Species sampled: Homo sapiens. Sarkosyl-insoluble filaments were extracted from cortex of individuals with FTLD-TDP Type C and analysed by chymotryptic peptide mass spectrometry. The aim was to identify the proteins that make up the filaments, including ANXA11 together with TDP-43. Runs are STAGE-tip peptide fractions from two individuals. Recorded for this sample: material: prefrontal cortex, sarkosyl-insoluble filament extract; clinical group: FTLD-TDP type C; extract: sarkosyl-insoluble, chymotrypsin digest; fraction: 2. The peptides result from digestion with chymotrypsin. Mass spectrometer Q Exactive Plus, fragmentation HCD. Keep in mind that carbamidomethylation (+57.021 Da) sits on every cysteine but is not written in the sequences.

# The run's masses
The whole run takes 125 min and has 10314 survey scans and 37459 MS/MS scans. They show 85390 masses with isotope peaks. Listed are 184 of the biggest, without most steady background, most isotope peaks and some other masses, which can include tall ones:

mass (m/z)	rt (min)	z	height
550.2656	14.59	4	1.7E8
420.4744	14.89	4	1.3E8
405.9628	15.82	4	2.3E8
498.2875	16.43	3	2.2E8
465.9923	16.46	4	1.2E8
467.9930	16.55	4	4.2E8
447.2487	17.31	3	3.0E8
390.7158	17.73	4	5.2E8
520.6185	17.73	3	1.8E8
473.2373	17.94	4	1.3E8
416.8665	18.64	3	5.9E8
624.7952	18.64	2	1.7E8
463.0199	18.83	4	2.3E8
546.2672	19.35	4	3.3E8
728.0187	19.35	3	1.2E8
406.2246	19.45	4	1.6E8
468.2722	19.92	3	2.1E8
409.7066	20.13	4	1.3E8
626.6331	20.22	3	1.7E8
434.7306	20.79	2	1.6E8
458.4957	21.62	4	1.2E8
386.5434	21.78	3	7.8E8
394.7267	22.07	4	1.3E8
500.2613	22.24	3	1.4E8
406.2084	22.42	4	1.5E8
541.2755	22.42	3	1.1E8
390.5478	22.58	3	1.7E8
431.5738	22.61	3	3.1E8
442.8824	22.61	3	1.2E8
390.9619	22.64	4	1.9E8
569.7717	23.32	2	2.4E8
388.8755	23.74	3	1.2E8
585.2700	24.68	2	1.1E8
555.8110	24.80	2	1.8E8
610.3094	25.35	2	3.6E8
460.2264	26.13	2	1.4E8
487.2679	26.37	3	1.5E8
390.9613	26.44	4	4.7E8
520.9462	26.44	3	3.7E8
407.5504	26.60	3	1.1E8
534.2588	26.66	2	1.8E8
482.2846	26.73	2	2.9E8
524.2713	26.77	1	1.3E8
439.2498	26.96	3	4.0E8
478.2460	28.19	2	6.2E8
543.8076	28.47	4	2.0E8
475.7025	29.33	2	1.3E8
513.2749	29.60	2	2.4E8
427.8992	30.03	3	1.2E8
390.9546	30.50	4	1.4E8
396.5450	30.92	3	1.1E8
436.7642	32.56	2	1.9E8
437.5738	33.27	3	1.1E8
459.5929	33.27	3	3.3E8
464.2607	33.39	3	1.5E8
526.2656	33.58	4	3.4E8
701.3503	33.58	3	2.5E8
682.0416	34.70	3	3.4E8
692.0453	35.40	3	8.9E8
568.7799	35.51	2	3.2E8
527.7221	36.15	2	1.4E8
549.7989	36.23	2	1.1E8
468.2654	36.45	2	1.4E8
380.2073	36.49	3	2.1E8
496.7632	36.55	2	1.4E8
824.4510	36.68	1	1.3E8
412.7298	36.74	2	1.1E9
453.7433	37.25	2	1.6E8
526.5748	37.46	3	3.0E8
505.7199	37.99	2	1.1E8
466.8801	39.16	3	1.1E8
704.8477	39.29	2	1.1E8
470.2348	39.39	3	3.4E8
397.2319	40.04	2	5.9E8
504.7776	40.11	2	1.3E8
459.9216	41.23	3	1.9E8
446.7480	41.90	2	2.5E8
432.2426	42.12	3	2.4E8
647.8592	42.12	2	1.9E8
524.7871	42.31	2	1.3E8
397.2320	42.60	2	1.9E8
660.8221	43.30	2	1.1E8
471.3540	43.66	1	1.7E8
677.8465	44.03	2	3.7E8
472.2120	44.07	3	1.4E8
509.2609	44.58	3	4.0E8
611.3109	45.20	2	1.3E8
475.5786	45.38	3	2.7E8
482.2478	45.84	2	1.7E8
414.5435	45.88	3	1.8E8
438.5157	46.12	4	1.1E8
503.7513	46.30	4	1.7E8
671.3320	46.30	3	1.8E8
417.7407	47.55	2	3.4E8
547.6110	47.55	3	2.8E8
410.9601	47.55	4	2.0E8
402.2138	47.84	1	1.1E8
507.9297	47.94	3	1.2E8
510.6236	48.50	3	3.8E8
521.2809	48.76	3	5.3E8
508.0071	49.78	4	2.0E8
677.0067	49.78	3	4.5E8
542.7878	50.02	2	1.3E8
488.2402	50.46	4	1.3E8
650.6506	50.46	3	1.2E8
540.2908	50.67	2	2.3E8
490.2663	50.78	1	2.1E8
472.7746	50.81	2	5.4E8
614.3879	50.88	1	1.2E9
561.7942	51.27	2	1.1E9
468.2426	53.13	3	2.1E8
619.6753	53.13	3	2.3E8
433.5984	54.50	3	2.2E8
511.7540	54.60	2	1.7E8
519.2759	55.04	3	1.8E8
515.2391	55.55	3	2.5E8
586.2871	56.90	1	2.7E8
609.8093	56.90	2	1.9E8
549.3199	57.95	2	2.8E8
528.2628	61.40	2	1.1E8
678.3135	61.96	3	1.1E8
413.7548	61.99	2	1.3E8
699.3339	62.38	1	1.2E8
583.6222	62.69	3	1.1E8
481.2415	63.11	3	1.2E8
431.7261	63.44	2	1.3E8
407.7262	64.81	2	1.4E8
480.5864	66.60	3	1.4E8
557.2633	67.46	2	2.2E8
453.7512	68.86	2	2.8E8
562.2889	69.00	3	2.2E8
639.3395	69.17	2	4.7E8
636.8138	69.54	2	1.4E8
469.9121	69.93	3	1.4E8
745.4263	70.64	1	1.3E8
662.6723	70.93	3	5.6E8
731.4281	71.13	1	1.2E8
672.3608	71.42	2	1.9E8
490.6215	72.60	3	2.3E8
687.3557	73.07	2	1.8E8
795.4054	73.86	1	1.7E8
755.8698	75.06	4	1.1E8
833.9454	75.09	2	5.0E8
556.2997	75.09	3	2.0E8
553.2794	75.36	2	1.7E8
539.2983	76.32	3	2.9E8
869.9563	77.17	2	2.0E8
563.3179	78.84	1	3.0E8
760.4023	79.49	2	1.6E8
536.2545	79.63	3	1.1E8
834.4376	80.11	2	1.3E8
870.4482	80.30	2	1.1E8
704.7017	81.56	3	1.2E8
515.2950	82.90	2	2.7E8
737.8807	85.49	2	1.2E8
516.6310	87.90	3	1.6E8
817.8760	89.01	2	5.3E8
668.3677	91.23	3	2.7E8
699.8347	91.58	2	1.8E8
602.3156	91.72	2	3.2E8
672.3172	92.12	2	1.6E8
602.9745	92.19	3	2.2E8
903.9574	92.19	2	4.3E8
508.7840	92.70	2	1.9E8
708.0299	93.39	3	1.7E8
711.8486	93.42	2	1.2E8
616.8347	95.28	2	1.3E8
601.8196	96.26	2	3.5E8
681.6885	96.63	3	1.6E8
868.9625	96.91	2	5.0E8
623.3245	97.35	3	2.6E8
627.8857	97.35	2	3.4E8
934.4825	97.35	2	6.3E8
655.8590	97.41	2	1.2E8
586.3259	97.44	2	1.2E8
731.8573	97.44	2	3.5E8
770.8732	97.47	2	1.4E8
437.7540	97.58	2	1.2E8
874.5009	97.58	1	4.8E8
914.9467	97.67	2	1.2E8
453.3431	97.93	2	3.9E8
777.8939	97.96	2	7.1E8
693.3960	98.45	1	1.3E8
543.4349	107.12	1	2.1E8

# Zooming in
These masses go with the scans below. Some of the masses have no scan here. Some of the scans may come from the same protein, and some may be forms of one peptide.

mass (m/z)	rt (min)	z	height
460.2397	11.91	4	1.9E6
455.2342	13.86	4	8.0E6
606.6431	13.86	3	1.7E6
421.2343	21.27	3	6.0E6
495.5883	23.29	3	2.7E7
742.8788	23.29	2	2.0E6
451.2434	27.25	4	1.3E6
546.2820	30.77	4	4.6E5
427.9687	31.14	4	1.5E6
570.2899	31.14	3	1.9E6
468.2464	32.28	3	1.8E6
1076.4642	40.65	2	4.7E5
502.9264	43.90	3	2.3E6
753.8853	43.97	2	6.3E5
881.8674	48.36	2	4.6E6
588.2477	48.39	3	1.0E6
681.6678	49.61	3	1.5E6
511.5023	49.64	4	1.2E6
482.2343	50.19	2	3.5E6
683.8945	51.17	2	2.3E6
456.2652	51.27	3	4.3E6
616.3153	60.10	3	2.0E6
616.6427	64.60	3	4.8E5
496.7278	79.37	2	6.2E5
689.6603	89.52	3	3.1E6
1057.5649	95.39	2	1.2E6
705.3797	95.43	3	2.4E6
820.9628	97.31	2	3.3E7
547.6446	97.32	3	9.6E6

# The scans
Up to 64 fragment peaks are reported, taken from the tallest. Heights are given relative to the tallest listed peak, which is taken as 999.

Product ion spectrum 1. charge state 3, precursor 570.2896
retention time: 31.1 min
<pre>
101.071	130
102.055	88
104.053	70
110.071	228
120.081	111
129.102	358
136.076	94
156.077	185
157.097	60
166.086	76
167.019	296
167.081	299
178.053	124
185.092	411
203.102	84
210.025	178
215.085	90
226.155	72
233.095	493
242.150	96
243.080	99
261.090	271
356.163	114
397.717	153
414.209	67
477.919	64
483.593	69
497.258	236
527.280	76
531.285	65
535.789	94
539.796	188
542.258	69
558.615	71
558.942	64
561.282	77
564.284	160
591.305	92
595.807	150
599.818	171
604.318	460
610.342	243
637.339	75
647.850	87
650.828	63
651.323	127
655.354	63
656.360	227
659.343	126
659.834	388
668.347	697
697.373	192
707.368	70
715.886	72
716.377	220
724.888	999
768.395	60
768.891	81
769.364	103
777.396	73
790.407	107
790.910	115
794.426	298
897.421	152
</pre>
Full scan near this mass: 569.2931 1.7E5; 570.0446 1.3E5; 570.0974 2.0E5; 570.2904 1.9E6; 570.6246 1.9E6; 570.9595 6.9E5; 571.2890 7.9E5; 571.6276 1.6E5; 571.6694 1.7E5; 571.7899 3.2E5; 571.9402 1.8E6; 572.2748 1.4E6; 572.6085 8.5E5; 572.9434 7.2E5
Putative IDs:
1. EMLQERQPSLARNH (confidence 99%)
Source protein: E3 ubiquitin-protein ligase HECW1 (HECW1, Q76N89)
Identified fragments: 156.077 y1, 497.258 y4, 610.342 y5, 697.373 y6, 794.426 y7, 397.717 y7(2+), 539.796 y9(2+), 604.318 y10(2+), 668.347 y11(2+), 724.888 y12(2+), 483.593 y12(3+), 790.407 y13(2+), 261.090 b2, 777.396 b13(2+), 531.285 y9-NH3(2+), 595.807 y10-NH3(2+), 659.343 y11-H2O(2+), 659.834 y11-NH3(2+), 715.886 y12-H2O(2+), 716.377 y12-NH3(2+), 243.080 b2-H2O, 356.163 b3-H2O, 769.364 b6-H2O, 897.421 b7-H2O, 768.395 b13-H2O(2+), 102.055 a1, 233.095 a2, 564.284 parent-H2O(3+), 157.097 internal-PS-CO, 167.081 internal-PS-H2O, 185.092 internal-PS, 242.150 internal-LQ, 414.209 internal-QER, 101.071 imm(Q), 104.053 imm(M), 110.071 imm(H), 768.891 b13-H2O(2+)+i, 790.910 y13(2+)+i

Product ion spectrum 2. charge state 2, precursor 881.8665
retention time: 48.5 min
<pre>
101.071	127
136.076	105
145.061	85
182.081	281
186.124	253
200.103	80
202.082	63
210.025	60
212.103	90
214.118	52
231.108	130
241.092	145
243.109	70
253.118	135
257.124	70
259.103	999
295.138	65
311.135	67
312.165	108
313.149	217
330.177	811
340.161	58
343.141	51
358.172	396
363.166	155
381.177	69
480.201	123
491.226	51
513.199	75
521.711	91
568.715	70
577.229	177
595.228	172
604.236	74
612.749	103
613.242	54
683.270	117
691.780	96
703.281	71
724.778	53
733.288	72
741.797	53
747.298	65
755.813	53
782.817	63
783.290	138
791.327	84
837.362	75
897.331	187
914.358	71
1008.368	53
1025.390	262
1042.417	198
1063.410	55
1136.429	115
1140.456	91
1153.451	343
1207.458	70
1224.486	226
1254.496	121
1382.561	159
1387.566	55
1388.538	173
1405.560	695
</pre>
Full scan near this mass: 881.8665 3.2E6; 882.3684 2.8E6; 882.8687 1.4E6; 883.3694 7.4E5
Putative IDs:
1. GSNVPNMHN[Deamidated]GMNQQAY (confidence 95%)
Source protein: Probable ATP-dependent RNA helicase DDX5 (DDX5, P17844)
Identified fragments: 182.081 y1, 253.118 y2, 381.177 y3, 1405.560 y12, 703.281 y12(2+), 145.061 b2, 259.103 b3, 358.172 b4, 837.362 b8, 1140.456 b11, 1254.496 b12, 1382.561 b13, 691.780 b13(2+), 755.813 b14(2+), 791.327 b15(2+), 363.166 y3-H2O, 491.226 y4-H2O, 1388.538 y12-NH3, 241.092 b3-H2O, 340.161 b4-H2O, 747.298 b14-NH3(2+), 782.817 b15-NH3(2+), 231.108 a3, 330.177 a4, 186.124 internal-NV-CO, 200.103 internal-QA, 202.082 internal-SN, 212.103 internal-PN, 214.118 internal-NV, 243.109 internal-NQ, 257.124 internal-QQ, 343.141 internal-PNM, 480.201 internal-PNMH, 595.228 internal-PNMHN[Deamidated], 101.071 imm(Q), 136.076 imm(Y)

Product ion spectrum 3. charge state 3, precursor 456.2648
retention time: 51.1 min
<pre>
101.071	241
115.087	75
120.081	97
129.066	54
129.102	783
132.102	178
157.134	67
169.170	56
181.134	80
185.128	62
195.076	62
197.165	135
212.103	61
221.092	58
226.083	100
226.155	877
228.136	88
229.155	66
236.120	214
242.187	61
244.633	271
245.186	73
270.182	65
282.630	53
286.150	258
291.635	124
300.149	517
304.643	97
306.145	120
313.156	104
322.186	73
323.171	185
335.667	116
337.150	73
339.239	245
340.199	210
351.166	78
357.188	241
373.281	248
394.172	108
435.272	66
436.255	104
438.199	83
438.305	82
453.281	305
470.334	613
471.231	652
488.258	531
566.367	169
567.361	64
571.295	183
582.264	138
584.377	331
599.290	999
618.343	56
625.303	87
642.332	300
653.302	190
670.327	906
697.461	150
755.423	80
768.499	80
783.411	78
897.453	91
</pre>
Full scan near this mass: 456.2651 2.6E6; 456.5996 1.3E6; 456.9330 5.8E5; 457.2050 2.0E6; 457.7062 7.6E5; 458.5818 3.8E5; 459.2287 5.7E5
Putative IDs:
1. REANQAINPKLL (confidence 99%)
Source protein: Probable ATP-dependent RNA helicase DDX5 (DDX5, P17844)
Identified fragments: 132.102 y1, 245.186 y2, 373.281 y3, 470.334 y4, 584.377 y5, 697.461 y6, 768.499 y7, 286.150 b2, 357.188 b3, 471.231 b4, 236.120 b4(2+), 599.290 b5, 300.149 b5(2+), 670.327 b6, 335.667 b6(2+), 783.411 b7, 897.453 b8, 618.343 b11(2+), 582.264 b5-NH3, 291.635 b5-NH3(2+), 653.302 b6-NH3, 571.295 a5, 642.332 a6, 157.134 internal-AI-CO, 185.128 internal-AI, 212.103 internal-NP, 226.155 internal-PK, 228.136 internal-IN, 242.187 internal-KL, 339.239 internal-PKL, 340.199 internal-NPK, 453.281 internal-INPK, 101.071 imm(Q)

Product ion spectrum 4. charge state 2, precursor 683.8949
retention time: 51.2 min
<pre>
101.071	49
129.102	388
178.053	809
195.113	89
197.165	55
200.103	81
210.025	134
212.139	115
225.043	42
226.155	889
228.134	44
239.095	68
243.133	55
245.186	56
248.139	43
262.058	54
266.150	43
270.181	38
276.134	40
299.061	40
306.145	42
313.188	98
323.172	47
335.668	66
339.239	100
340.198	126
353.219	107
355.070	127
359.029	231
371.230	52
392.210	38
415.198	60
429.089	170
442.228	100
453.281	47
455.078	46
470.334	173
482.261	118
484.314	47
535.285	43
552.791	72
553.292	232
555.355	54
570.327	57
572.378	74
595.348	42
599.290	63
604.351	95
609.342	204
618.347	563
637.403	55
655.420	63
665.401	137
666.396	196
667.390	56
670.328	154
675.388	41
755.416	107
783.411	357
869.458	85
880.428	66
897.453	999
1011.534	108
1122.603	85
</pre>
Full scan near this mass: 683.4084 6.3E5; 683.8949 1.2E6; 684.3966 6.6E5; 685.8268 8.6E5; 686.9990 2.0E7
Same neutral mass as scan 3, at another charge and at about the same time. The peaks in common include that scan's b5, b6, b6(2+), b7, b8, b11(2+), y2 and y4.
Putative IDs:
1. REANQAINPKLL (confidence 99%)
Source protein: Probable ATP-dependent RNA helicase DDX5 (DDX5, P17844)
Identified fragments: 245.186 y2, 470.334 y4, 599.290 b5, 670.328 b6, 335.668 b6(2+), 783.411 b7, 392.210 b7(2+), 897.453 b8, 1122.603 b10, 618.347 b11(2+), 880.428 b8-NH3, 553.292 b10-NH3(2+), 609.342 b11-H2O(2+), 755.416 a7, 869.458 a8, 313.188 internal-QAI, 339.239 internal-PKL, 340.198 internal-NPK, 453.281 internal-INPK, 101.071 imm(Q)

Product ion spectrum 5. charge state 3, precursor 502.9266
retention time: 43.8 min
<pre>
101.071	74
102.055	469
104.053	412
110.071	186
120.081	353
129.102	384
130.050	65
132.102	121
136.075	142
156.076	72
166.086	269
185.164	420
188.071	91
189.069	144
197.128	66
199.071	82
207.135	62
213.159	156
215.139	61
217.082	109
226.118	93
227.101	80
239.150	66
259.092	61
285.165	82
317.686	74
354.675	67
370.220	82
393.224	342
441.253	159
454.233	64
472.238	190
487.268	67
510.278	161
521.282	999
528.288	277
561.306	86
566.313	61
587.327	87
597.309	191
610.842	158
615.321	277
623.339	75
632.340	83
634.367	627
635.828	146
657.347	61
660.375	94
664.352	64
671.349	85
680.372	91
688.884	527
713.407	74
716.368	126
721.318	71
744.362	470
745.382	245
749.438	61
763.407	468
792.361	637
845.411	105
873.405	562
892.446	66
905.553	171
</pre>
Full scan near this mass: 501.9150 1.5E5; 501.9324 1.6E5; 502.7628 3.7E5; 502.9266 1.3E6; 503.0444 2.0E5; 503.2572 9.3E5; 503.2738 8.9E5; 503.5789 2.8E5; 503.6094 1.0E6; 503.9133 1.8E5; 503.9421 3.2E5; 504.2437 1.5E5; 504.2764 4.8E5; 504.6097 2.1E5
Putative IDs:
1. VRNASSEEIQRAF (confidence 99%)
Source protein: Nuclear RNA export factor 1 (NXF1, Q9UBU9)
Identified fragments: 166.086 y1, 393.224 y3, 521.282 y4, 634.367 y5, 317.686 y5(2+), 763.407 y6, 892.446 y7, 370.220 b3, 441.253 b4, 528.288 b5, 615.321 b6, 744.362 b7, 873.405 b8, 635.828 b11(2+), 671.349 b12(2+), 239.150 b2-NH3, 120.081 b2-NH3(2+), 510.278 b5-H2O, 597.309 b6-H2O, 587.327 a6, 716.368 a7, 845.411 a8, 199.071 internal-SE-H2O, 217.082 internal-SE, 259.092 internal-EE, 285.165 internal-QR, 101.071 imm(Q), 102.055 imm(E)

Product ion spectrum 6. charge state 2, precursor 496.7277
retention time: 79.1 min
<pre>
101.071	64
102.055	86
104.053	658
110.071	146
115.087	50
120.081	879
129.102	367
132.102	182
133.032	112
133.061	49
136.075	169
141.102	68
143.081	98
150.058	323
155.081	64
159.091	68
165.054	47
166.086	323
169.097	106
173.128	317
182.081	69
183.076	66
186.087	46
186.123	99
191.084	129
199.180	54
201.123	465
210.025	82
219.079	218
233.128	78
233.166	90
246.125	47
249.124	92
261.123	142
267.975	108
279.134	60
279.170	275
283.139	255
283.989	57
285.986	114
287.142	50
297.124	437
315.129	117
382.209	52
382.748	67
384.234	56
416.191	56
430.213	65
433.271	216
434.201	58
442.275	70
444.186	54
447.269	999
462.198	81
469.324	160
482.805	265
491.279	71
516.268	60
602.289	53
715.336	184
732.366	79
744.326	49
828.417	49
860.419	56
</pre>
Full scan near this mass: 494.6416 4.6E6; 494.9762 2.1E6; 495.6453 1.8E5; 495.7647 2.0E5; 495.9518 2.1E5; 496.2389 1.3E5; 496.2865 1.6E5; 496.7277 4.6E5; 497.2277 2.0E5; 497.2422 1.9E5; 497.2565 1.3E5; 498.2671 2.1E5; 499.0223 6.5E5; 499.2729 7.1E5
Putative IDs:
1. EANFPANVM (confidence 99%)
Source protein: Probable ATP-dependent RNA helicase DDX5 (DDX5, P17844)
Identified fragments: 150.058 y1, 249.124 y2, 434.201 y4, 315.129 b3, 462.198 b4, 744.326 b7, 416.191 y4-H2O, 183.076 b2-H2O, 297.124 b3-H2O, 444.186 b4-H2O, 102.055 a1, 283.139 internal-PAN, 382.209 internal-PANV, 104.053 imm(M), 120.081 imm(F)

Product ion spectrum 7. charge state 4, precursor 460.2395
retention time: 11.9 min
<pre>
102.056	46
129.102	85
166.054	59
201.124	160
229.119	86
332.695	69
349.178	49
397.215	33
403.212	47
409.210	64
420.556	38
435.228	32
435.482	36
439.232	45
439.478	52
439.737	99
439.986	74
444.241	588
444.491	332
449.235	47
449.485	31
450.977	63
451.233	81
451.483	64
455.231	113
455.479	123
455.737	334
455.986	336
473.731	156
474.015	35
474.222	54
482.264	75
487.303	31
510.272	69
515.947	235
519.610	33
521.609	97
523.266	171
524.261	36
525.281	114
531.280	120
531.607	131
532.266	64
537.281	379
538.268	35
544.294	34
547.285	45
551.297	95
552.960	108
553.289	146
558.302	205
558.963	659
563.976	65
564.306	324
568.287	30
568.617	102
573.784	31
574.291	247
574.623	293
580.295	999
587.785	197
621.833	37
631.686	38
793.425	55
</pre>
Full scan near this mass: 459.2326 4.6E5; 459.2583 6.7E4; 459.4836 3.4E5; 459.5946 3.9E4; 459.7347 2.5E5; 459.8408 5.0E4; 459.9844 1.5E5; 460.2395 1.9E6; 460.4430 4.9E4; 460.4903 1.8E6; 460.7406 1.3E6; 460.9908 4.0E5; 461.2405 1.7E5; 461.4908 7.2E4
Putative IDs:
1. VETKRRCDELTRKM[Oxidation] (confidence 90%)
Source protein: Probable ATP-dependent RNA helicase DDX5 (DDX5, P17844)
Identified fragments: 166.054 y1, 551.297 y4, 332.695 y5(2+), 793.425 y6, 397.215 y6(2+), 537.281 y12(3+), 403.212 y12(4+), 580.295 y13(3+), 229.119 b2, 523.266 b8(2+), 349.178 b8(3+), 587.785 b9(2+), 558.302 b13(3+), 201.124 a2, 444.241 parent-CH4SO(4+), 455.737 parent-H2O(4+), 455.986 parent-NH3(4+), 102.056 imm(E), 444.491 parent-CH4SO(4+)+i

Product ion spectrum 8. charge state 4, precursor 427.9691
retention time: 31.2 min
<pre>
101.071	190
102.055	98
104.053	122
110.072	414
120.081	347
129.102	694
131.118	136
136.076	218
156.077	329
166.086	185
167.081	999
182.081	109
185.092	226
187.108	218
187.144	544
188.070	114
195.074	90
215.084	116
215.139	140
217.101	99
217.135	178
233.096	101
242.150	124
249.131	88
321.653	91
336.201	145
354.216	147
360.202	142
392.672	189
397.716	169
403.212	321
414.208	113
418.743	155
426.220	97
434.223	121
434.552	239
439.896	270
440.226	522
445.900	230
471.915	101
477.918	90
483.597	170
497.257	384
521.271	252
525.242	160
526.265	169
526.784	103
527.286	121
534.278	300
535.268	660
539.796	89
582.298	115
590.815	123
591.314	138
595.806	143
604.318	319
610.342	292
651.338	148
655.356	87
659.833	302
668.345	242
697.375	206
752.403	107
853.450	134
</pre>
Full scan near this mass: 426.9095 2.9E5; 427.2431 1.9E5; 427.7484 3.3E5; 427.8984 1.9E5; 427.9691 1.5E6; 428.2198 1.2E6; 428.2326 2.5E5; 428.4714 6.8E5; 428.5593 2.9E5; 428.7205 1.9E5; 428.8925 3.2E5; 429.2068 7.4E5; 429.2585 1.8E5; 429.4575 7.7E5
The same neutral mass as scan 1, at another charge and at about the same time. Shared peaks include scan 1's y4, y5, y6, y7(2+), y9(2+), y10(2+), y11(2+) and y12(3+).
Putative IDs:
1. EMLQERQPSLARNH (confidence 99%)
Source protein: E3 ubiquitin-protein ligase HECW1 (HECW1, Q76N89)
Identified fragments: 156.077 y1, 426.220 y3, 497.257 y4, 249.131 y4(2+), 610.342 y5, 697.375 y6, 397.716 y7(2+), 539.796 y9(2+), 360.202 y9(3+), 604.318 y10(2+), 403.212 y10(3+), 668.345 y11(2+), 445.900 y11(3+), 483.597 y12(3+), 595.806 y10-NH3(2+), 659.833 y11-NH3(2+), 102.055 a1, 233.096 a2, 414.208 internal-QER, 101.071 imm(Q), 104.053 imm(M), 110.072 imm(H)

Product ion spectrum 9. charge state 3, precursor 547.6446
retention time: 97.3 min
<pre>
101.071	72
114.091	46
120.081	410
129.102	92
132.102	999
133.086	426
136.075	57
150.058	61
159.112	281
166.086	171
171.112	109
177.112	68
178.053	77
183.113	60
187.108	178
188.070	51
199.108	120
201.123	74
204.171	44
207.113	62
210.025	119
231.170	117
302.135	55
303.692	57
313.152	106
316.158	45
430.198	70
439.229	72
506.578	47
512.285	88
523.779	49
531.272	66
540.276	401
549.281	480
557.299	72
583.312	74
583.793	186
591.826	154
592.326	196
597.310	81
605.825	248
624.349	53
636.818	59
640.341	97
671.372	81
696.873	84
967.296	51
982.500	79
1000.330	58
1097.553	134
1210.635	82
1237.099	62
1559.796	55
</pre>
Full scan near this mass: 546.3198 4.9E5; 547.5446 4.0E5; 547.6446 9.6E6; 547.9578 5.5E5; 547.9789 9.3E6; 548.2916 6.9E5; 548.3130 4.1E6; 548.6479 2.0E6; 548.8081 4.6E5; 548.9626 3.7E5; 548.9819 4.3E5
Putative IDs:
1. TPNNIKQVSDLISVL (confidence 99%)
Source protein: Probable ATP-dependent RNA helicase DDX5 (DDX5, P17844)
Identified fragments: 132.102 y1, 231.170 y2, 199.108 b2, 313.152 b3, 540.276 b5, 1097.553 b10, 549.281 b10(2+), 1210.635 b11, 605.825 b11(2+), 114.091 y1-H2O, 597.310 b11-NH3(2+), 696.873 b13-H2O(2+), 171.112 a2, 512.285 a5, 159.112 internal-VS-CO, 183.113 internal-IS-H2O, 187.108 internal-VS, 201.123 internal-IS, 302.135 internal-VSD, 439.229 internal-PNNI, 101.071 imm(Q)

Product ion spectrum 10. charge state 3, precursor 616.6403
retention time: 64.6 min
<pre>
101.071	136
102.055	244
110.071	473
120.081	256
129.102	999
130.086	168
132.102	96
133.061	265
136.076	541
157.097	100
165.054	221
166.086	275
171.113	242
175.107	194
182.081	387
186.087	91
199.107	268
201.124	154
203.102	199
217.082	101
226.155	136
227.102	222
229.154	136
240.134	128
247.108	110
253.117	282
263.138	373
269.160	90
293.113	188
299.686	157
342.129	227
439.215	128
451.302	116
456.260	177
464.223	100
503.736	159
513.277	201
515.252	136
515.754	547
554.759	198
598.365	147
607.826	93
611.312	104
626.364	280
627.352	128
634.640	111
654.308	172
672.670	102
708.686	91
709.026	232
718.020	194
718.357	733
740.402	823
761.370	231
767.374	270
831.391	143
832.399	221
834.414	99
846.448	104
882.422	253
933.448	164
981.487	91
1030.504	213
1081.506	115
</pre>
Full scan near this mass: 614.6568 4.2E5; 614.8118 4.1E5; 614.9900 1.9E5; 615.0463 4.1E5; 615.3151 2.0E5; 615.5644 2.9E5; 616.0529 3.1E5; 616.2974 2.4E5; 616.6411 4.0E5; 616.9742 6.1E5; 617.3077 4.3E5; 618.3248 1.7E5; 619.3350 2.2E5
Putative IDs:
1. LRAN[Deamidated]GINPEDLSQKEY (confidence 95%)
Source protein: Amyloid-beta A4 precursor protein-binding family A member 1 (APBA1, Q02410) (or a close relative)
Identified fragments: 182.081 y1, 439.215 y3, 654.308 y5, 882.422 y7, 554.759 y9(2+), 456.260 b4, 513.277 b5, 626.364 b6, 740.402 b7, 1081.506 b10, 293.113 y2-H2O, 598.365 a6, 342.129 internal-PED, 101.071 imm(Q), 102.055 imm(E), 136.076 imm(Y)

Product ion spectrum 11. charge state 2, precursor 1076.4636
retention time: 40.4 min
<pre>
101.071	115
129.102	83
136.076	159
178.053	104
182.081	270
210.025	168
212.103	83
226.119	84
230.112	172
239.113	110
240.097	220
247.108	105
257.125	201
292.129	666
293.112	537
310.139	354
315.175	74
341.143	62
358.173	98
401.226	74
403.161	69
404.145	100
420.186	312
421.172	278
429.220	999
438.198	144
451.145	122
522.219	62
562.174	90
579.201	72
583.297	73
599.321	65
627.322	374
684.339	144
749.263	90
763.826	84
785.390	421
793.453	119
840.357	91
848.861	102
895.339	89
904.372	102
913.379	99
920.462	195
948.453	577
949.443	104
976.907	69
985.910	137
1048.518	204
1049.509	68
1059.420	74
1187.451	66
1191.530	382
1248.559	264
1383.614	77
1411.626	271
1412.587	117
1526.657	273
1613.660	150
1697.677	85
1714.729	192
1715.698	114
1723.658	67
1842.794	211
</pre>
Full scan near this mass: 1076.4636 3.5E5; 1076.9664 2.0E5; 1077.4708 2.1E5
Putative IDs:
1. RTGNPTGTYQN[Deamidated]GYDSTQQY (confidence 98%)
Source protein: Probable ATP-dependent RNA helicase DDX5 (DDX5, P17844)
Identified fragments: 182.081 y1, 310.139 y2, 438.198 y3, 904.372 y7, 315.175 b3, 429.220 b4, 627.322 b6, 684.339 b7, 785.390 b8, 948.453 b9, 1191.530 b11, 1248.559 b12, 1411.626 b13, 1526.657 b14, 763.826 b14(2+), 1613.660 b15, 1714.729 b16, 1842.794 b17, 985.910 b18(2+), 292.129 y2-H2O, 293.112 y2-NH3, 420.186 y3-H2O, 421.172 y3-NH3, 522.219 y4-NH3, 1187.451 y10-NH3, 1697.677 b16-NH3, 848.861 b16-H2O(2+), 913.379 b17-NH3(2+), 976.907 b18-H2O(2+), 401.226 a4, 920.462 a9, 212.103 internal-NP, 230.112 internal-TQ, 257.125 internal-QQ, 358.173 internal-TQQ, 451.145 internal-N[Deamidated]GYD, 101.071 imm(Q), 136.076 imm(Y)

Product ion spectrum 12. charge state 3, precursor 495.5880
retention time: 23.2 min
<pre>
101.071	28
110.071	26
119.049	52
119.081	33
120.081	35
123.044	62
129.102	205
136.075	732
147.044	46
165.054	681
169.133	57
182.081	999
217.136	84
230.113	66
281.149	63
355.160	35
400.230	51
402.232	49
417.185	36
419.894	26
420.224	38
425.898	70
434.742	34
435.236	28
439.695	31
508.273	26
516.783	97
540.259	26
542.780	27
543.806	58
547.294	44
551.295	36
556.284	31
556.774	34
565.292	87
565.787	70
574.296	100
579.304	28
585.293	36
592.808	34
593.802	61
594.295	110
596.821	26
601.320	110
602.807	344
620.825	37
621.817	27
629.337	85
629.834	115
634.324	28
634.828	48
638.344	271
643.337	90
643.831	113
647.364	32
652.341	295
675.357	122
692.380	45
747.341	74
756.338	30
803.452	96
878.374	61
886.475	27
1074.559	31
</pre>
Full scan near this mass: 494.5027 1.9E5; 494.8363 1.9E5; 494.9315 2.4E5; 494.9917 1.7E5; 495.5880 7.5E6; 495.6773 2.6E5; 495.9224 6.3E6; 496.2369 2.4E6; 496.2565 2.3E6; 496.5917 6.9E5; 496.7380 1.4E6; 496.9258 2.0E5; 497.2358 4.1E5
Putative IDs:
1. KRDFGAKTQN[Deamidated]GVY (confidence 98%)
Source protein: Probable ATP-dependent RNA helicase DDX5 (DDX5, P17844)
Identified fragments: 182.081 y1, 281.149 y2, 400.230 b3, 547.294 b4, 675.357 b6, 803.452 b7, 402.232 b7(2+), 516.783 b9(2+), 574.296 b10(2+), 602.807 b11(2+), 652.341 b12(2+), 508.273 b9-NH3(2+), 565.292 b10-H2O(2+), 565.787 b10-NH3(2+), 593.802 b11-H2O(2+), 594.295 b11-NH3(2+), 643.337 b12-H2O(2+), 643.831 b12-NH3(2+), 647.364 a6, 230.113 internal-TQ, 101.071 imm(Q), 120.081 imm(F), 136.075 imm(Y)

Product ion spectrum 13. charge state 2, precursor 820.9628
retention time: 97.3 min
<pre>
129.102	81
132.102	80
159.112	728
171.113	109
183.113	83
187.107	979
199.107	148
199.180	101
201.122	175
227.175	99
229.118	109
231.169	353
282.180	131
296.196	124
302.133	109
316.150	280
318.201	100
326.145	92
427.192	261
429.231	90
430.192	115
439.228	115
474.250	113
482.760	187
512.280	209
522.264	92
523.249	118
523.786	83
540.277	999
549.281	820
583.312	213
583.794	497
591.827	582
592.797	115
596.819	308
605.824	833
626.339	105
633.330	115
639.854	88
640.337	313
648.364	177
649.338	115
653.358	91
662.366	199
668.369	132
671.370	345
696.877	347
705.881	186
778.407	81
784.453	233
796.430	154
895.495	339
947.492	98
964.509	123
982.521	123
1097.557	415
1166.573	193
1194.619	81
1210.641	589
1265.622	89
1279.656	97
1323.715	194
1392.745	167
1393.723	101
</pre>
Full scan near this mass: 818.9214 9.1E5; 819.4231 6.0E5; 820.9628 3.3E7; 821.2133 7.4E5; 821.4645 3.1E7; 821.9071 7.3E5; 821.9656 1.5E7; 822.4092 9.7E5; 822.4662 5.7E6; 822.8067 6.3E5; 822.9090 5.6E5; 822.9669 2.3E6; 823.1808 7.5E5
The same neutral mass as scan 9, in a different charge state and at about the same time. Shared peaks include that scan's b2, b5, b10, b10(2+), b11, b11(2+), y1 and y2.
Putative IDs:
1. TPNNIKQVSDLISVL (confidence 99%)
Source protein: Probable ATP-dependent RNA helicase DDX5 (DDX5, P17844)
Identified fragments: 132.102 y1, 231.169 y2, 318.201 y3, 199.107 b2, 427.192 b4, 540.277 b5, 668.369 b6, 796.430 b7, 895.495 b8, 982.521 b9, 1097.557 b10, 549.281 b10(2+), 1210.641 b11, 605.824 b11(2+), 1323.715 b12, 662.366 b12(2+), 705.881 b13(2+), 522.264 b5-H2O, 523.249 b5-NH3, 964.509 b9-H2O, 482.760 b9-H2O(2+), 596.819 b11-H2O(2+), 653.358 b12-H2O(2+), 1392.745 b13-H2O, 1393.723 b13-NH3, 696.877 b13-H2O(2+), 171.113 a2, 512.280 a5, 159.112 internal-VS-CO, 183.113 internal-IS-H2O, 187.107 internal-VS, 199.180 internal-LI-CO, 201.122 internal-IS, 227.175 internal-LI, 229.118 internal-DL, 302.133 internal-VSD, 316.150 internal-SDL, 326.145 internal-PNN, 429.231 internal-SDLI, 430.192 internal-QVSD, 439.228 internal-PNNI

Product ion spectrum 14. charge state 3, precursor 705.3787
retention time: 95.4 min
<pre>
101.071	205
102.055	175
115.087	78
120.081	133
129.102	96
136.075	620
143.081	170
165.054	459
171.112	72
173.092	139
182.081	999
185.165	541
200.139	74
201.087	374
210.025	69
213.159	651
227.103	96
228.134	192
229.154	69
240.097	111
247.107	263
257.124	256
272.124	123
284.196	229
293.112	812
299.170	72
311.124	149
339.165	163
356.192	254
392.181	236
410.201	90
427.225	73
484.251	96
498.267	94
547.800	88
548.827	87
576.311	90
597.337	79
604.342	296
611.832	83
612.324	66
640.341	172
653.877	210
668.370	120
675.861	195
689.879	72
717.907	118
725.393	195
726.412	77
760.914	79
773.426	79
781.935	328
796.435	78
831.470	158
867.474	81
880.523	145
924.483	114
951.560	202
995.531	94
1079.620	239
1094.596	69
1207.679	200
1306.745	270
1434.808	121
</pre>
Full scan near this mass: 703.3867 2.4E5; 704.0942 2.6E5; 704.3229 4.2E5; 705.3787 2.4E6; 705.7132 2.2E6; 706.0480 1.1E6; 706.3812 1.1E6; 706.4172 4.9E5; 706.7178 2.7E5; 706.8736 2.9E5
Putative IDs:
1. VLAPTRELAQQVQQVAAEY (confidence 99%)
Source protein: Probable ATP-dependent RNA helicase DDX5 (DDX5, P17844)
Identified fragments: 182.081 y1, 311.124 y2, 213.159 b2, 284.196 b3, 880.523 b8, 951.560 b9, 1079.620 b10, 1207.679 b11, 604.342 b11(2+), 1306.745 b12, 653.877 b12(2+), 1434.808 b13, 717.907 b13(2+), 781.935 b14(2+), 831.470 b15(2+), 293.112 y2-H2O, 773.426 b14-NH3(2+), 185.165 a2, 115.087 internal-AA-CO, 143.081 internal-AA, 171.112 internal-VA, 173.092 internal-AE-CO, 200.139 internal-QV-CO, 201.087 internal-AE, 228.134 internal-QV, 257.124 internal-QQ, 272.124 internal-AAE, 299.170 internal-QVA, 356.192 internal-QQV, 484.251 internal-PTRE, 597.337 internal-PTREL, 668.370 internal-PTRELA, 101.071 imm(Q), 102.055 imm(E), 136.075 imm(Y)

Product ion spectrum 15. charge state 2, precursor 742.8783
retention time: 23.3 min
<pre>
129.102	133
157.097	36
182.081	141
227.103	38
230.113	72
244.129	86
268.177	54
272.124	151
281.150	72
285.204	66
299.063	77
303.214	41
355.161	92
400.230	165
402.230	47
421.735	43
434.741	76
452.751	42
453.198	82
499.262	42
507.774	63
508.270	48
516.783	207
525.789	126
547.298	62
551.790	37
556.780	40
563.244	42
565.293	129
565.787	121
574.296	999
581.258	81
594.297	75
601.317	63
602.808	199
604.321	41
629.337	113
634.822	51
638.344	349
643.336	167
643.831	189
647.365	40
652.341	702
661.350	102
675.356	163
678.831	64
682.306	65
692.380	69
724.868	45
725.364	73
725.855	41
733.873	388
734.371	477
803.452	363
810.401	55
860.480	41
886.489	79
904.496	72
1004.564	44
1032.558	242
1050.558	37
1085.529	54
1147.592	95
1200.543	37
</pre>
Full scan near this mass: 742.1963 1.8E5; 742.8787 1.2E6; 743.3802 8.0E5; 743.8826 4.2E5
The same neutral mass as scan 12, at another charge and at about the same time. Shared peaks include scan 12's b7, b7(2+), b9(2+), b10(2+), b11(2+), b12(2+), y1 and y2.
Putative IDs:
1. KRDFGAKTQN[Deamidated]GVY (confidence 99%)
Source protein: Probable ATP-dependent RNA helicase DDX5 (DDX5, P17844)
Identified fragments: 182.081 y1, 281.150 y2, 453.198 y4, 581.258 y5, 682.306 y6, 810.401 y7, 1085.529 y10, 1200.543 y11, 678.831 y12(2+), 285.204 b2, 400.230 b3, 547.298 b4, 604.321 b5, 675.356 b6, 803.452 b7, 402.230 b7(2+), 904.496 b8, 452.751 b8(2+), 1032.558 b9, 516.783 b9(2+), 1147.592 b10, 574.296 b10(2+), 602.808 b11(2+), 652.341 b12(2+), 268.177 b2-NH3, 886.489 b8-H2O, 507.774 b9-H2O(2+), 508.270 b9-NH3(2+), 565.293 b10-H2O(2+), 565.787 b10-NH3(2+), 594.297 b11-NH3(2+), 643.336 b12-H2O(2+), 643.831 b12-NH3(2+), 647.365 a6, 1004.564 a9, 733.873 parent-H2O(2+), 734.371 parent-NH3(2+), 129.102 internal-GV-CO, 157.097 internal-GV, 230.113 internal-TQ, 272.124 internal-N[Deamidated]GV

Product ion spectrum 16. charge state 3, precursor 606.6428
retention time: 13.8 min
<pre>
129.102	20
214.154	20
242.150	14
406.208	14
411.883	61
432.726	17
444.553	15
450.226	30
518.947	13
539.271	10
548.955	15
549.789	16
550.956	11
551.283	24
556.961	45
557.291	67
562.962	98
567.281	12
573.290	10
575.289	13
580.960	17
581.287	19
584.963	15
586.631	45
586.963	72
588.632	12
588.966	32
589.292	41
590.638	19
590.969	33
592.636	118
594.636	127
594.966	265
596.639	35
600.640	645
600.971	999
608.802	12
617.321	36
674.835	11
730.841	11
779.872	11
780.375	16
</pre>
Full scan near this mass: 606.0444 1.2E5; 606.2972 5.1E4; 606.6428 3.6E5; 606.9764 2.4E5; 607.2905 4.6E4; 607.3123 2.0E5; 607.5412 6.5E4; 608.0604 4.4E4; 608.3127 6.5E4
Putative IDs:
1. QLVEDRGSGRSRGRGGM (confidence 90%)
Source protein: Probable ATP-dependent RNA helicase DDX5 (DDX5, P17844)
Identified fragments: 539.271 y11(2+), 617.321 y12(2+), 674.835 y13(2+), 242.150 b2, 549.789 b10(2+), 608.802 y12-NH3(2+), 730.841 y14-NH3(2+), 780.375 y15-NH3(2+), 567.281 b5-H2O, 214.154 a2, 600.640 parent-H2O(3+), 600.971 parent-NH3(3+)

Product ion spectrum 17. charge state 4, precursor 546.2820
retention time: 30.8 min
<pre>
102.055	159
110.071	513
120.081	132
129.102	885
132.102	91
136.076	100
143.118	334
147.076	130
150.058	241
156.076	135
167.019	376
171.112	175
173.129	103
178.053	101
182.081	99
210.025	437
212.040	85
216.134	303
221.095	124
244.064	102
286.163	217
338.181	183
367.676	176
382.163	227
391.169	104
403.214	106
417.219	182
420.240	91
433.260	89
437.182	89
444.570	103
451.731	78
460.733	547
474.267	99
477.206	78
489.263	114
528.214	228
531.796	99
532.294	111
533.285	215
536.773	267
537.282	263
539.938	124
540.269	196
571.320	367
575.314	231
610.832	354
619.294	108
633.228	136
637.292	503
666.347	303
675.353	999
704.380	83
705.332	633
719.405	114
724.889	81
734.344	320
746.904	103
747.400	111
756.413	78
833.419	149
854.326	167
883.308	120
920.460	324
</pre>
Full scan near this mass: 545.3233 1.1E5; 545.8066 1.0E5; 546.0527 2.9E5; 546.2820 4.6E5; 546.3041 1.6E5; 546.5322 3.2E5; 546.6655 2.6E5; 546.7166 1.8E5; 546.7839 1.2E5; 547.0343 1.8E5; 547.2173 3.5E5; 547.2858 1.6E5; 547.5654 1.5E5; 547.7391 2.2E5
Putative IDs:
1. SLHPSDPVEASTNKESRKSL (confidence 90%)
Source protein: Amyloid-beta A4 precursor protein-binding family A member 1 (APBA1, Q02410)
Identified fragments: 132.102 y1, 719.405 y6, 531.796 y9(2+), 575.314 y10(2+), 610.832 y11(2+), 675.353 y12(2+), 724.889 y13(2+), 338.181 b3, 637.292 b6, 734.344 b7, 367.676 b7(2+), 833.419 b8, 666.347 y12-H2O(2+), 173.129 a2, 102.055 imm(E), 110.071 imm(H), 532.294 y9(2+)+i

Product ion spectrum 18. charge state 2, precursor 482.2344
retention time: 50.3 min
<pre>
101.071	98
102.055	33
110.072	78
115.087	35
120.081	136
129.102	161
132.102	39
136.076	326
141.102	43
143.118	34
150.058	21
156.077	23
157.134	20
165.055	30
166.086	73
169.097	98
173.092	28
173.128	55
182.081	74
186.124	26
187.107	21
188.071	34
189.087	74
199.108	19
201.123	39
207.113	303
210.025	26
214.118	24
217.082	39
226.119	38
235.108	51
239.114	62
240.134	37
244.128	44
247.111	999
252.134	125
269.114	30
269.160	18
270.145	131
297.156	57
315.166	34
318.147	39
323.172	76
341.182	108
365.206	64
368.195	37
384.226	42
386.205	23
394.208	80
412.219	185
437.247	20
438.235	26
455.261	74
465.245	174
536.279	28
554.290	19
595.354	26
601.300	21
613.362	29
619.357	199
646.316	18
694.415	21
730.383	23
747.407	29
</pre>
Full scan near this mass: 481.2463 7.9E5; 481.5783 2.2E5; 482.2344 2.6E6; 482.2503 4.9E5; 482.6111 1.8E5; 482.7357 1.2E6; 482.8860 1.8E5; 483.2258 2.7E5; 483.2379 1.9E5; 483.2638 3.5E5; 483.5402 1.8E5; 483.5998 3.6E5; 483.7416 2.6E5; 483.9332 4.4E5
Putative IDs:
1. AYPATAAAPM (confidence 45%)
Source protein: Probable ATP-dependent RNA helicase DDX5 (DDX5, P17844), if the peptide is right
Identified fragments: 150.058 y1, 247.111 y2, 318.147 y3, 235.108 b2, 646.316 b7, 207.113 a2, 214.118 internal-AAA, 226.119 internal-ATA-H2O, 240.134 internal-AAP, 244.128 internal-ATA, 252.134 internal-PAT-H2O, 270.145 internal-PAT, 315.166 internal-ATAA, 341.182 internal-PATA, 412.219 internal-PATAA, 136.076 imm(Y)

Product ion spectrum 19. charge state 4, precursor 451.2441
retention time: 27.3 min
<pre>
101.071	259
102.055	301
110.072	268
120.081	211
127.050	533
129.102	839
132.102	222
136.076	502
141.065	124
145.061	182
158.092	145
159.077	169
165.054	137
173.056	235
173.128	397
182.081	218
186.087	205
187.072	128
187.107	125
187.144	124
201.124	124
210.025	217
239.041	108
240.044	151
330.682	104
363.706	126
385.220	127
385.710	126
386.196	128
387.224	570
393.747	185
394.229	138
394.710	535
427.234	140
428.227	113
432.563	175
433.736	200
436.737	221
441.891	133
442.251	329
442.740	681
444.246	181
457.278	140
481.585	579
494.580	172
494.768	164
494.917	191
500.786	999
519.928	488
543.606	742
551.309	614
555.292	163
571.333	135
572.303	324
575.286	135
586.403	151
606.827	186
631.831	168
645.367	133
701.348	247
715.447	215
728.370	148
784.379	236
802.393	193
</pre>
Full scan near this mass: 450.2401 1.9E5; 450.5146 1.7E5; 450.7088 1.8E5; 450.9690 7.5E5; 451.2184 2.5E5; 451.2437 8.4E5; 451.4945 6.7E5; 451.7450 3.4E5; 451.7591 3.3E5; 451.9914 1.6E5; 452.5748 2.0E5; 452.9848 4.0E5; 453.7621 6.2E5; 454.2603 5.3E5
Putative IDs:
1. KSIGADETVQGQGSRRL (confidence 90%)
Source protein: E3 ubiquitin-protein ligase HECW1 (HECW1, Q76N89)
Identified fragments: 132.102 y1, 387.224 y7(2+), 500.786 y9(2+), 551.309 y10(2+), 457.278 b5, 572.303 b6, 701.348 b7, 802.393 b8, 571.333 y5-NH3, 442.251 y8-H2O(2+), 442.740 y8-NH3(2+), 606.827 y11-H2O(2+), 728.370 y14-H2O(2+), 784.379 b8-H2O, 101.071 imm(Q), 102.055 imm(E)

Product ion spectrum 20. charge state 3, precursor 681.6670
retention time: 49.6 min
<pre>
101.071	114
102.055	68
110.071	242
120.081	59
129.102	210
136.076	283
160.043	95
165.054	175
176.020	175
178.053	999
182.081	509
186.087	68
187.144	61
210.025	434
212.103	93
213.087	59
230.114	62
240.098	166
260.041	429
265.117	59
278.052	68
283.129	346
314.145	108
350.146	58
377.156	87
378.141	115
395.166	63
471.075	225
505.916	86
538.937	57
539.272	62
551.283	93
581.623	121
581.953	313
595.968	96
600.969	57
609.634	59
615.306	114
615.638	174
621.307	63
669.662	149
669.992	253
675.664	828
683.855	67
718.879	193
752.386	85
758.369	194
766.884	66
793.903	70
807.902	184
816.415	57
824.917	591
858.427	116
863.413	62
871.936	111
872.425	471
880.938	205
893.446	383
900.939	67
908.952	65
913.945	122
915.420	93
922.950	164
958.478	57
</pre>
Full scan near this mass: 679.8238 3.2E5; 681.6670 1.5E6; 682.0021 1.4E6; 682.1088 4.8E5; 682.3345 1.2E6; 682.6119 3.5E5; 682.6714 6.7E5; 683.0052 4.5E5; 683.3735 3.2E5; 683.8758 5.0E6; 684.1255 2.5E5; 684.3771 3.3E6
Putative IDs:
1. QEHPDLARRTAQEVETY (confidence 90%)
Source protein: Probable ATP-dependent RNA helicase DDX5 (DDX5, P17844)
Identified fragments: 182.081 y1, 283.129 y2, 718.879 y12(2+), 824.917 y14(2+), 893.446 y15(2+), 595.968 y15(3+), 395.166 b3, 766.884 b13(2+), 816.415 b14(2+), 880.938 b15(2+), 265.117 y2-H2O, 240.098 b2-H2O, 377.156 b3-H2O, 378.141 b3-NH3, 758.369 b13-NH3(2+), 807.902 b14-NH3(2+), 871.936 b15-H2O(2+), 872.425 b15-NH3(2+), 922.950 b16-NH3(2+), 101.071 a1, 230.114 a2, 675.664 parent-H2O(3+), 213.087 internal-PD, 350.146 internal-HPD, 102.055 imm(E), 110.071 imm(H), 136.076 imm(Y)

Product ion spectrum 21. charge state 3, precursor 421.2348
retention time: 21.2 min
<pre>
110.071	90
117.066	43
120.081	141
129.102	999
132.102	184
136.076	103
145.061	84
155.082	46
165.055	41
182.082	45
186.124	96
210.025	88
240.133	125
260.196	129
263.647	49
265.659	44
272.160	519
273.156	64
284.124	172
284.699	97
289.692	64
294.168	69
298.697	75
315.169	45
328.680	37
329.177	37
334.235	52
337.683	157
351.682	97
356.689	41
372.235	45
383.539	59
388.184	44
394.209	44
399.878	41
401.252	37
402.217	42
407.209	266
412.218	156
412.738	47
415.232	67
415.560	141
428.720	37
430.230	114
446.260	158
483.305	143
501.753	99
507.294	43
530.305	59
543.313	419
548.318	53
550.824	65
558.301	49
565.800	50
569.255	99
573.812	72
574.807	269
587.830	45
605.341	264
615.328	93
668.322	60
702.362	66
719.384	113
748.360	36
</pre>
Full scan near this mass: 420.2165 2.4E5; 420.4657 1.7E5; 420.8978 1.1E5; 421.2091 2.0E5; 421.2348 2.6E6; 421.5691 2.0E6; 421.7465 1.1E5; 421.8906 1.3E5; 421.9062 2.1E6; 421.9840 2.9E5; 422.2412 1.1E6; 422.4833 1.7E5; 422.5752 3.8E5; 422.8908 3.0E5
Putative IDs:
1. SGKKFGNPGEKL (confidence 99%)
Source protein: Probable ATP-dependent RNA helicase DDX5 (DDX5, P17844)
Identified fragments: 132.102 y1, 260.196 y2, 446.260 y4, 543.313 y5, 272.160 y5(2+), 587.830 y11(2+), 145.061 b2, 273.156 b3, 401.252 b4, 548.318 b5, 605.341 b6, 719.384 b7, 501.753 b10(2+), 565.800 b11(2+), 263.647 y5-NH3(2+), 530.305 b5-H2O, 265.659 b5-H2O(2+), 294.168 b6-H2O(2+), 702.362 b7-NH3, 351.682 b7-NH3(2+), 428.720 b9-NH3(2+), 117.066 a2, 415.232 parent-H2O(3+), 415.560 parent-NH3(3+), 155.082 internal-PG, 186.124 internal-GK, 284.124 internal-PGE, 412.218 internal-PGEK, 120.081 imm(F)

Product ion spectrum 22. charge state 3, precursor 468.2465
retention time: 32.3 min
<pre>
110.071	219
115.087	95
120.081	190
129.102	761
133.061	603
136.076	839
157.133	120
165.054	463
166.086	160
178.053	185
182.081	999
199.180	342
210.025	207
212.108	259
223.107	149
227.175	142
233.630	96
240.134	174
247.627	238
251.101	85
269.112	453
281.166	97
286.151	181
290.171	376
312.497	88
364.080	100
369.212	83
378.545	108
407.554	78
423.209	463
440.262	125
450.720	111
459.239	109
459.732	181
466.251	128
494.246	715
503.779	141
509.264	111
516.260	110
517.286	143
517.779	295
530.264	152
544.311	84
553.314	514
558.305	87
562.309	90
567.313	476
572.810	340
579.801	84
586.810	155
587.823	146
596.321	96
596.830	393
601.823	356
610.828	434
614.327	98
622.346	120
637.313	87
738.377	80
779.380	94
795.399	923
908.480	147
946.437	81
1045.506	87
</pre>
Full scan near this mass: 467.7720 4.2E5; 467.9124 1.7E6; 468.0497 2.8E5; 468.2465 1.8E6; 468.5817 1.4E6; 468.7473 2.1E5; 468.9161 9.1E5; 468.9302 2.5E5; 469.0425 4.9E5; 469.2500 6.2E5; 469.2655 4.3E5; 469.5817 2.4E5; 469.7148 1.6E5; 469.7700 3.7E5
Putative IDs:
1. ERHAIGDRVVSY via the M+1 peak (confidence 98%)
Source protein: E3 ubiquitin-protein ligase HECW1 (HECW1, Q76N89)
Identified fragments: 182.081 y1, 269.112 y2, 738.377 y6, 795.399 y7, 908.480 y8, 286.151 b2, 423.209 b3, 212.108 b3(2+), 494.246 b4, 247.627 b4(2+), 779.380 b7, 517.779 b9(2+), 567.313 b10(2+), 610.828 b11(2+), 251.101 y2-H2O, 459.239 b8-H2O(2+), 459.732 b8-NH3(2+), 509.264 b9-NH3(2+), 558.305 b10-H2O(2+), 601.823 b11-H2O(2+), 466.251 a4, 110.071 imm(H), 136.076 imm(Y)

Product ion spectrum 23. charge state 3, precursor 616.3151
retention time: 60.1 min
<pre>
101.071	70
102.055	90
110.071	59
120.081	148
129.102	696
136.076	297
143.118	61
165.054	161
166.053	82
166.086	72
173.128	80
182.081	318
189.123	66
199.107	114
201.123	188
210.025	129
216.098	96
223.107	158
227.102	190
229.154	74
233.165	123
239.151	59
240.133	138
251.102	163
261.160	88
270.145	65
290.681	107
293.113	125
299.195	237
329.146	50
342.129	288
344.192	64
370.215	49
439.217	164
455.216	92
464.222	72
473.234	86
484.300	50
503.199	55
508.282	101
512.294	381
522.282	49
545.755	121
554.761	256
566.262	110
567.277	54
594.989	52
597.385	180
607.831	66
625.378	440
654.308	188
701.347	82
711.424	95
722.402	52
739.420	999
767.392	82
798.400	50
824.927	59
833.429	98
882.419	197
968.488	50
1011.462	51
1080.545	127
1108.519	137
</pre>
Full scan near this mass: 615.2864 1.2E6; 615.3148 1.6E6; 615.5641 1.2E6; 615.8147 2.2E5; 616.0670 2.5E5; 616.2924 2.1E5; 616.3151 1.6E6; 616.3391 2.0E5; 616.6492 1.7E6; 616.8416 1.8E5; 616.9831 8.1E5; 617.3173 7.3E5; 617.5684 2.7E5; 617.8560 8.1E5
Relative to scan 10, this peptide measures about 0.98 Da lighter. Recurring here: that scan's y1, y3, y5, y7 and y9(2+). Moved by the same mass: scan 10's b5 to 512.294, b6 to 625.378, b7 to 739.420, b10 to 1080.545.
Putative IDs:
1. LRANGINPEDLSQKEY (confidence 99%)
Source protein: Amyloid-beta A4 precursor protein-binding family A member 1 (APBA1, Q02410) (or a close relative)
Identified fragments: 182.081 y1, 439.217 y3, 567.277 y4, 654.308 y5, 767.392 y6, 882.419 y7, 1011.462 y8, 1108.519 y9, 554.761 y9(2+), 512.294 b5, 625.378 b6, 739.420 b7, 370.215 b7(2+), 1080.545 b10, 833.429 b15(2+), 293.113 y2-H2O, 545.755 y9-H2O(2+), 484.300 a5, 597.385 a6, 711.424 a7, 173.128 internal-LS-CO, 199.107 internal-PE-CO, 201.123 internal-LS, 216.098 internal-SQ, 227.102 internal-PE, 342.129 internal-PED, 344.192 internal-SQK, 455.216 internal-PEDL, 473.234 internal-SQKE, 101.071 imm(Q), 102.055 imm(E), 136.076 imm(Y)

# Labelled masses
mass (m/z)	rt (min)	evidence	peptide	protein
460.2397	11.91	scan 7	VETKRRCDELTRKM[Oxidation]	DDX5
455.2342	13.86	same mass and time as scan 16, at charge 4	QLVEDRGSGRSRGRGGM	DDX5
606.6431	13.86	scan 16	QLVEDRGSGRSRGRGGM	DDX5
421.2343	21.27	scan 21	SGKKFGNPGEKL	DDX5
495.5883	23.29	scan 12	KRDFGAKTQN[Deamidated]GVY	DDX5
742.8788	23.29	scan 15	KRDFGAKTQN[Deamidated]GVY	DDX5
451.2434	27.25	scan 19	KSIGADETVQGQGSRRL	HECW1
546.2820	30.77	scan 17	SLHPSDPVEASTNKESRKSL	APBA1
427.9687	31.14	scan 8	EMLQERQPSLARNH	HECW1
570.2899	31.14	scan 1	EMLQERQPSLARNH	HECW1
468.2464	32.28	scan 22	ERHAIGDRVVSY via the M+1 peak	HECW1
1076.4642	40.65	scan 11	RTGNPTGTYQN[Deamidated]GYDSTQQY	DDX5
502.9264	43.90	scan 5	VRNASSEEIQRAF	NXF1
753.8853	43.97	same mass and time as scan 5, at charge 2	VRNASSEEIQRAF	NXF1
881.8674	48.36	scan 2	GSNVPNMHN[Deamidated]GMNQQAY	DDX5
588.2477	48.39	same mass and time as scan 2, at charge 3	GSNVPNMHN[Deamidated]GMNQQAY	DDX5
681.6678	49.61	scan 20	QEHPDLARRTAQEVETY	DDX5
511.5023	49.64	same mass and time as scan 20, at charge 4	QEHPDLARRTAQEVETY	DDX5
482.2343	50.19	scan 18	AYPATAAAPM (only a guess)	DDX5, if the peptide is right
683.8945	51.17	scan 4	REANQAINPKLL	DDX5
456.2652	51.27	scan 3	REANQAINPKLL	DDX5
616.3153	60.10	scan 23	LRANGINPEDLSQKEY	APBA1 (or a close relative)
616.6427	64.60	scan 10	LRAN[Deamidated]GINPEDLSQKEY	APBA1 (or a close relative)
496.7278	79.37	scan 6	EANFPANVM	DDX5
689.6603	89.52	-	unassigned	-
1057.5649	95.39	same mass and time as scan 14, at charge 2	VLAPTRELAQQVQQVAAEY	DDX5
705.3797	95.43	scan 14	VLAPTRELAQQVQQVAAEY	DDX5
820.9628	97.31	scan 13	TPNNIKQVSDLISVL	DDX5
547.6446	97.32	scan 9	TPNNIKQVSDLISVL	DDX5

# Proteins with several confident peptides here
- Scans 1, 8, 19 and 22: 3 peptides of E3 ubiquitin-protein ligase HECW1 (HECW1, Q76N89). These scans cover residues 188-204, 310-321 and 1130-1143 of its 1606 residues.
- Scans 2, 3, 4, 6, 7, 9, 11, 12, 13, 14, 15, 16, 20 and 21: 11 peptides of Probable ATP-dependent RNA helicase DDX5 (DDX5, P17844). These scans cover residues 30-41, 60-76, 98-106, 172-190, 348-361, 446-489, 523-535 and 559-593 of its 614 residues. Scan 18 may belong here too.
- Scans 10, 17 and 23: 2 peptides of Amyloid-beta A4 precursor protein-binding family A member 1 (APBA1, Q02410). These scans cover residues 418-437 and 616-631 of its 837 residues. 1 of the peptides could also come from a close relative.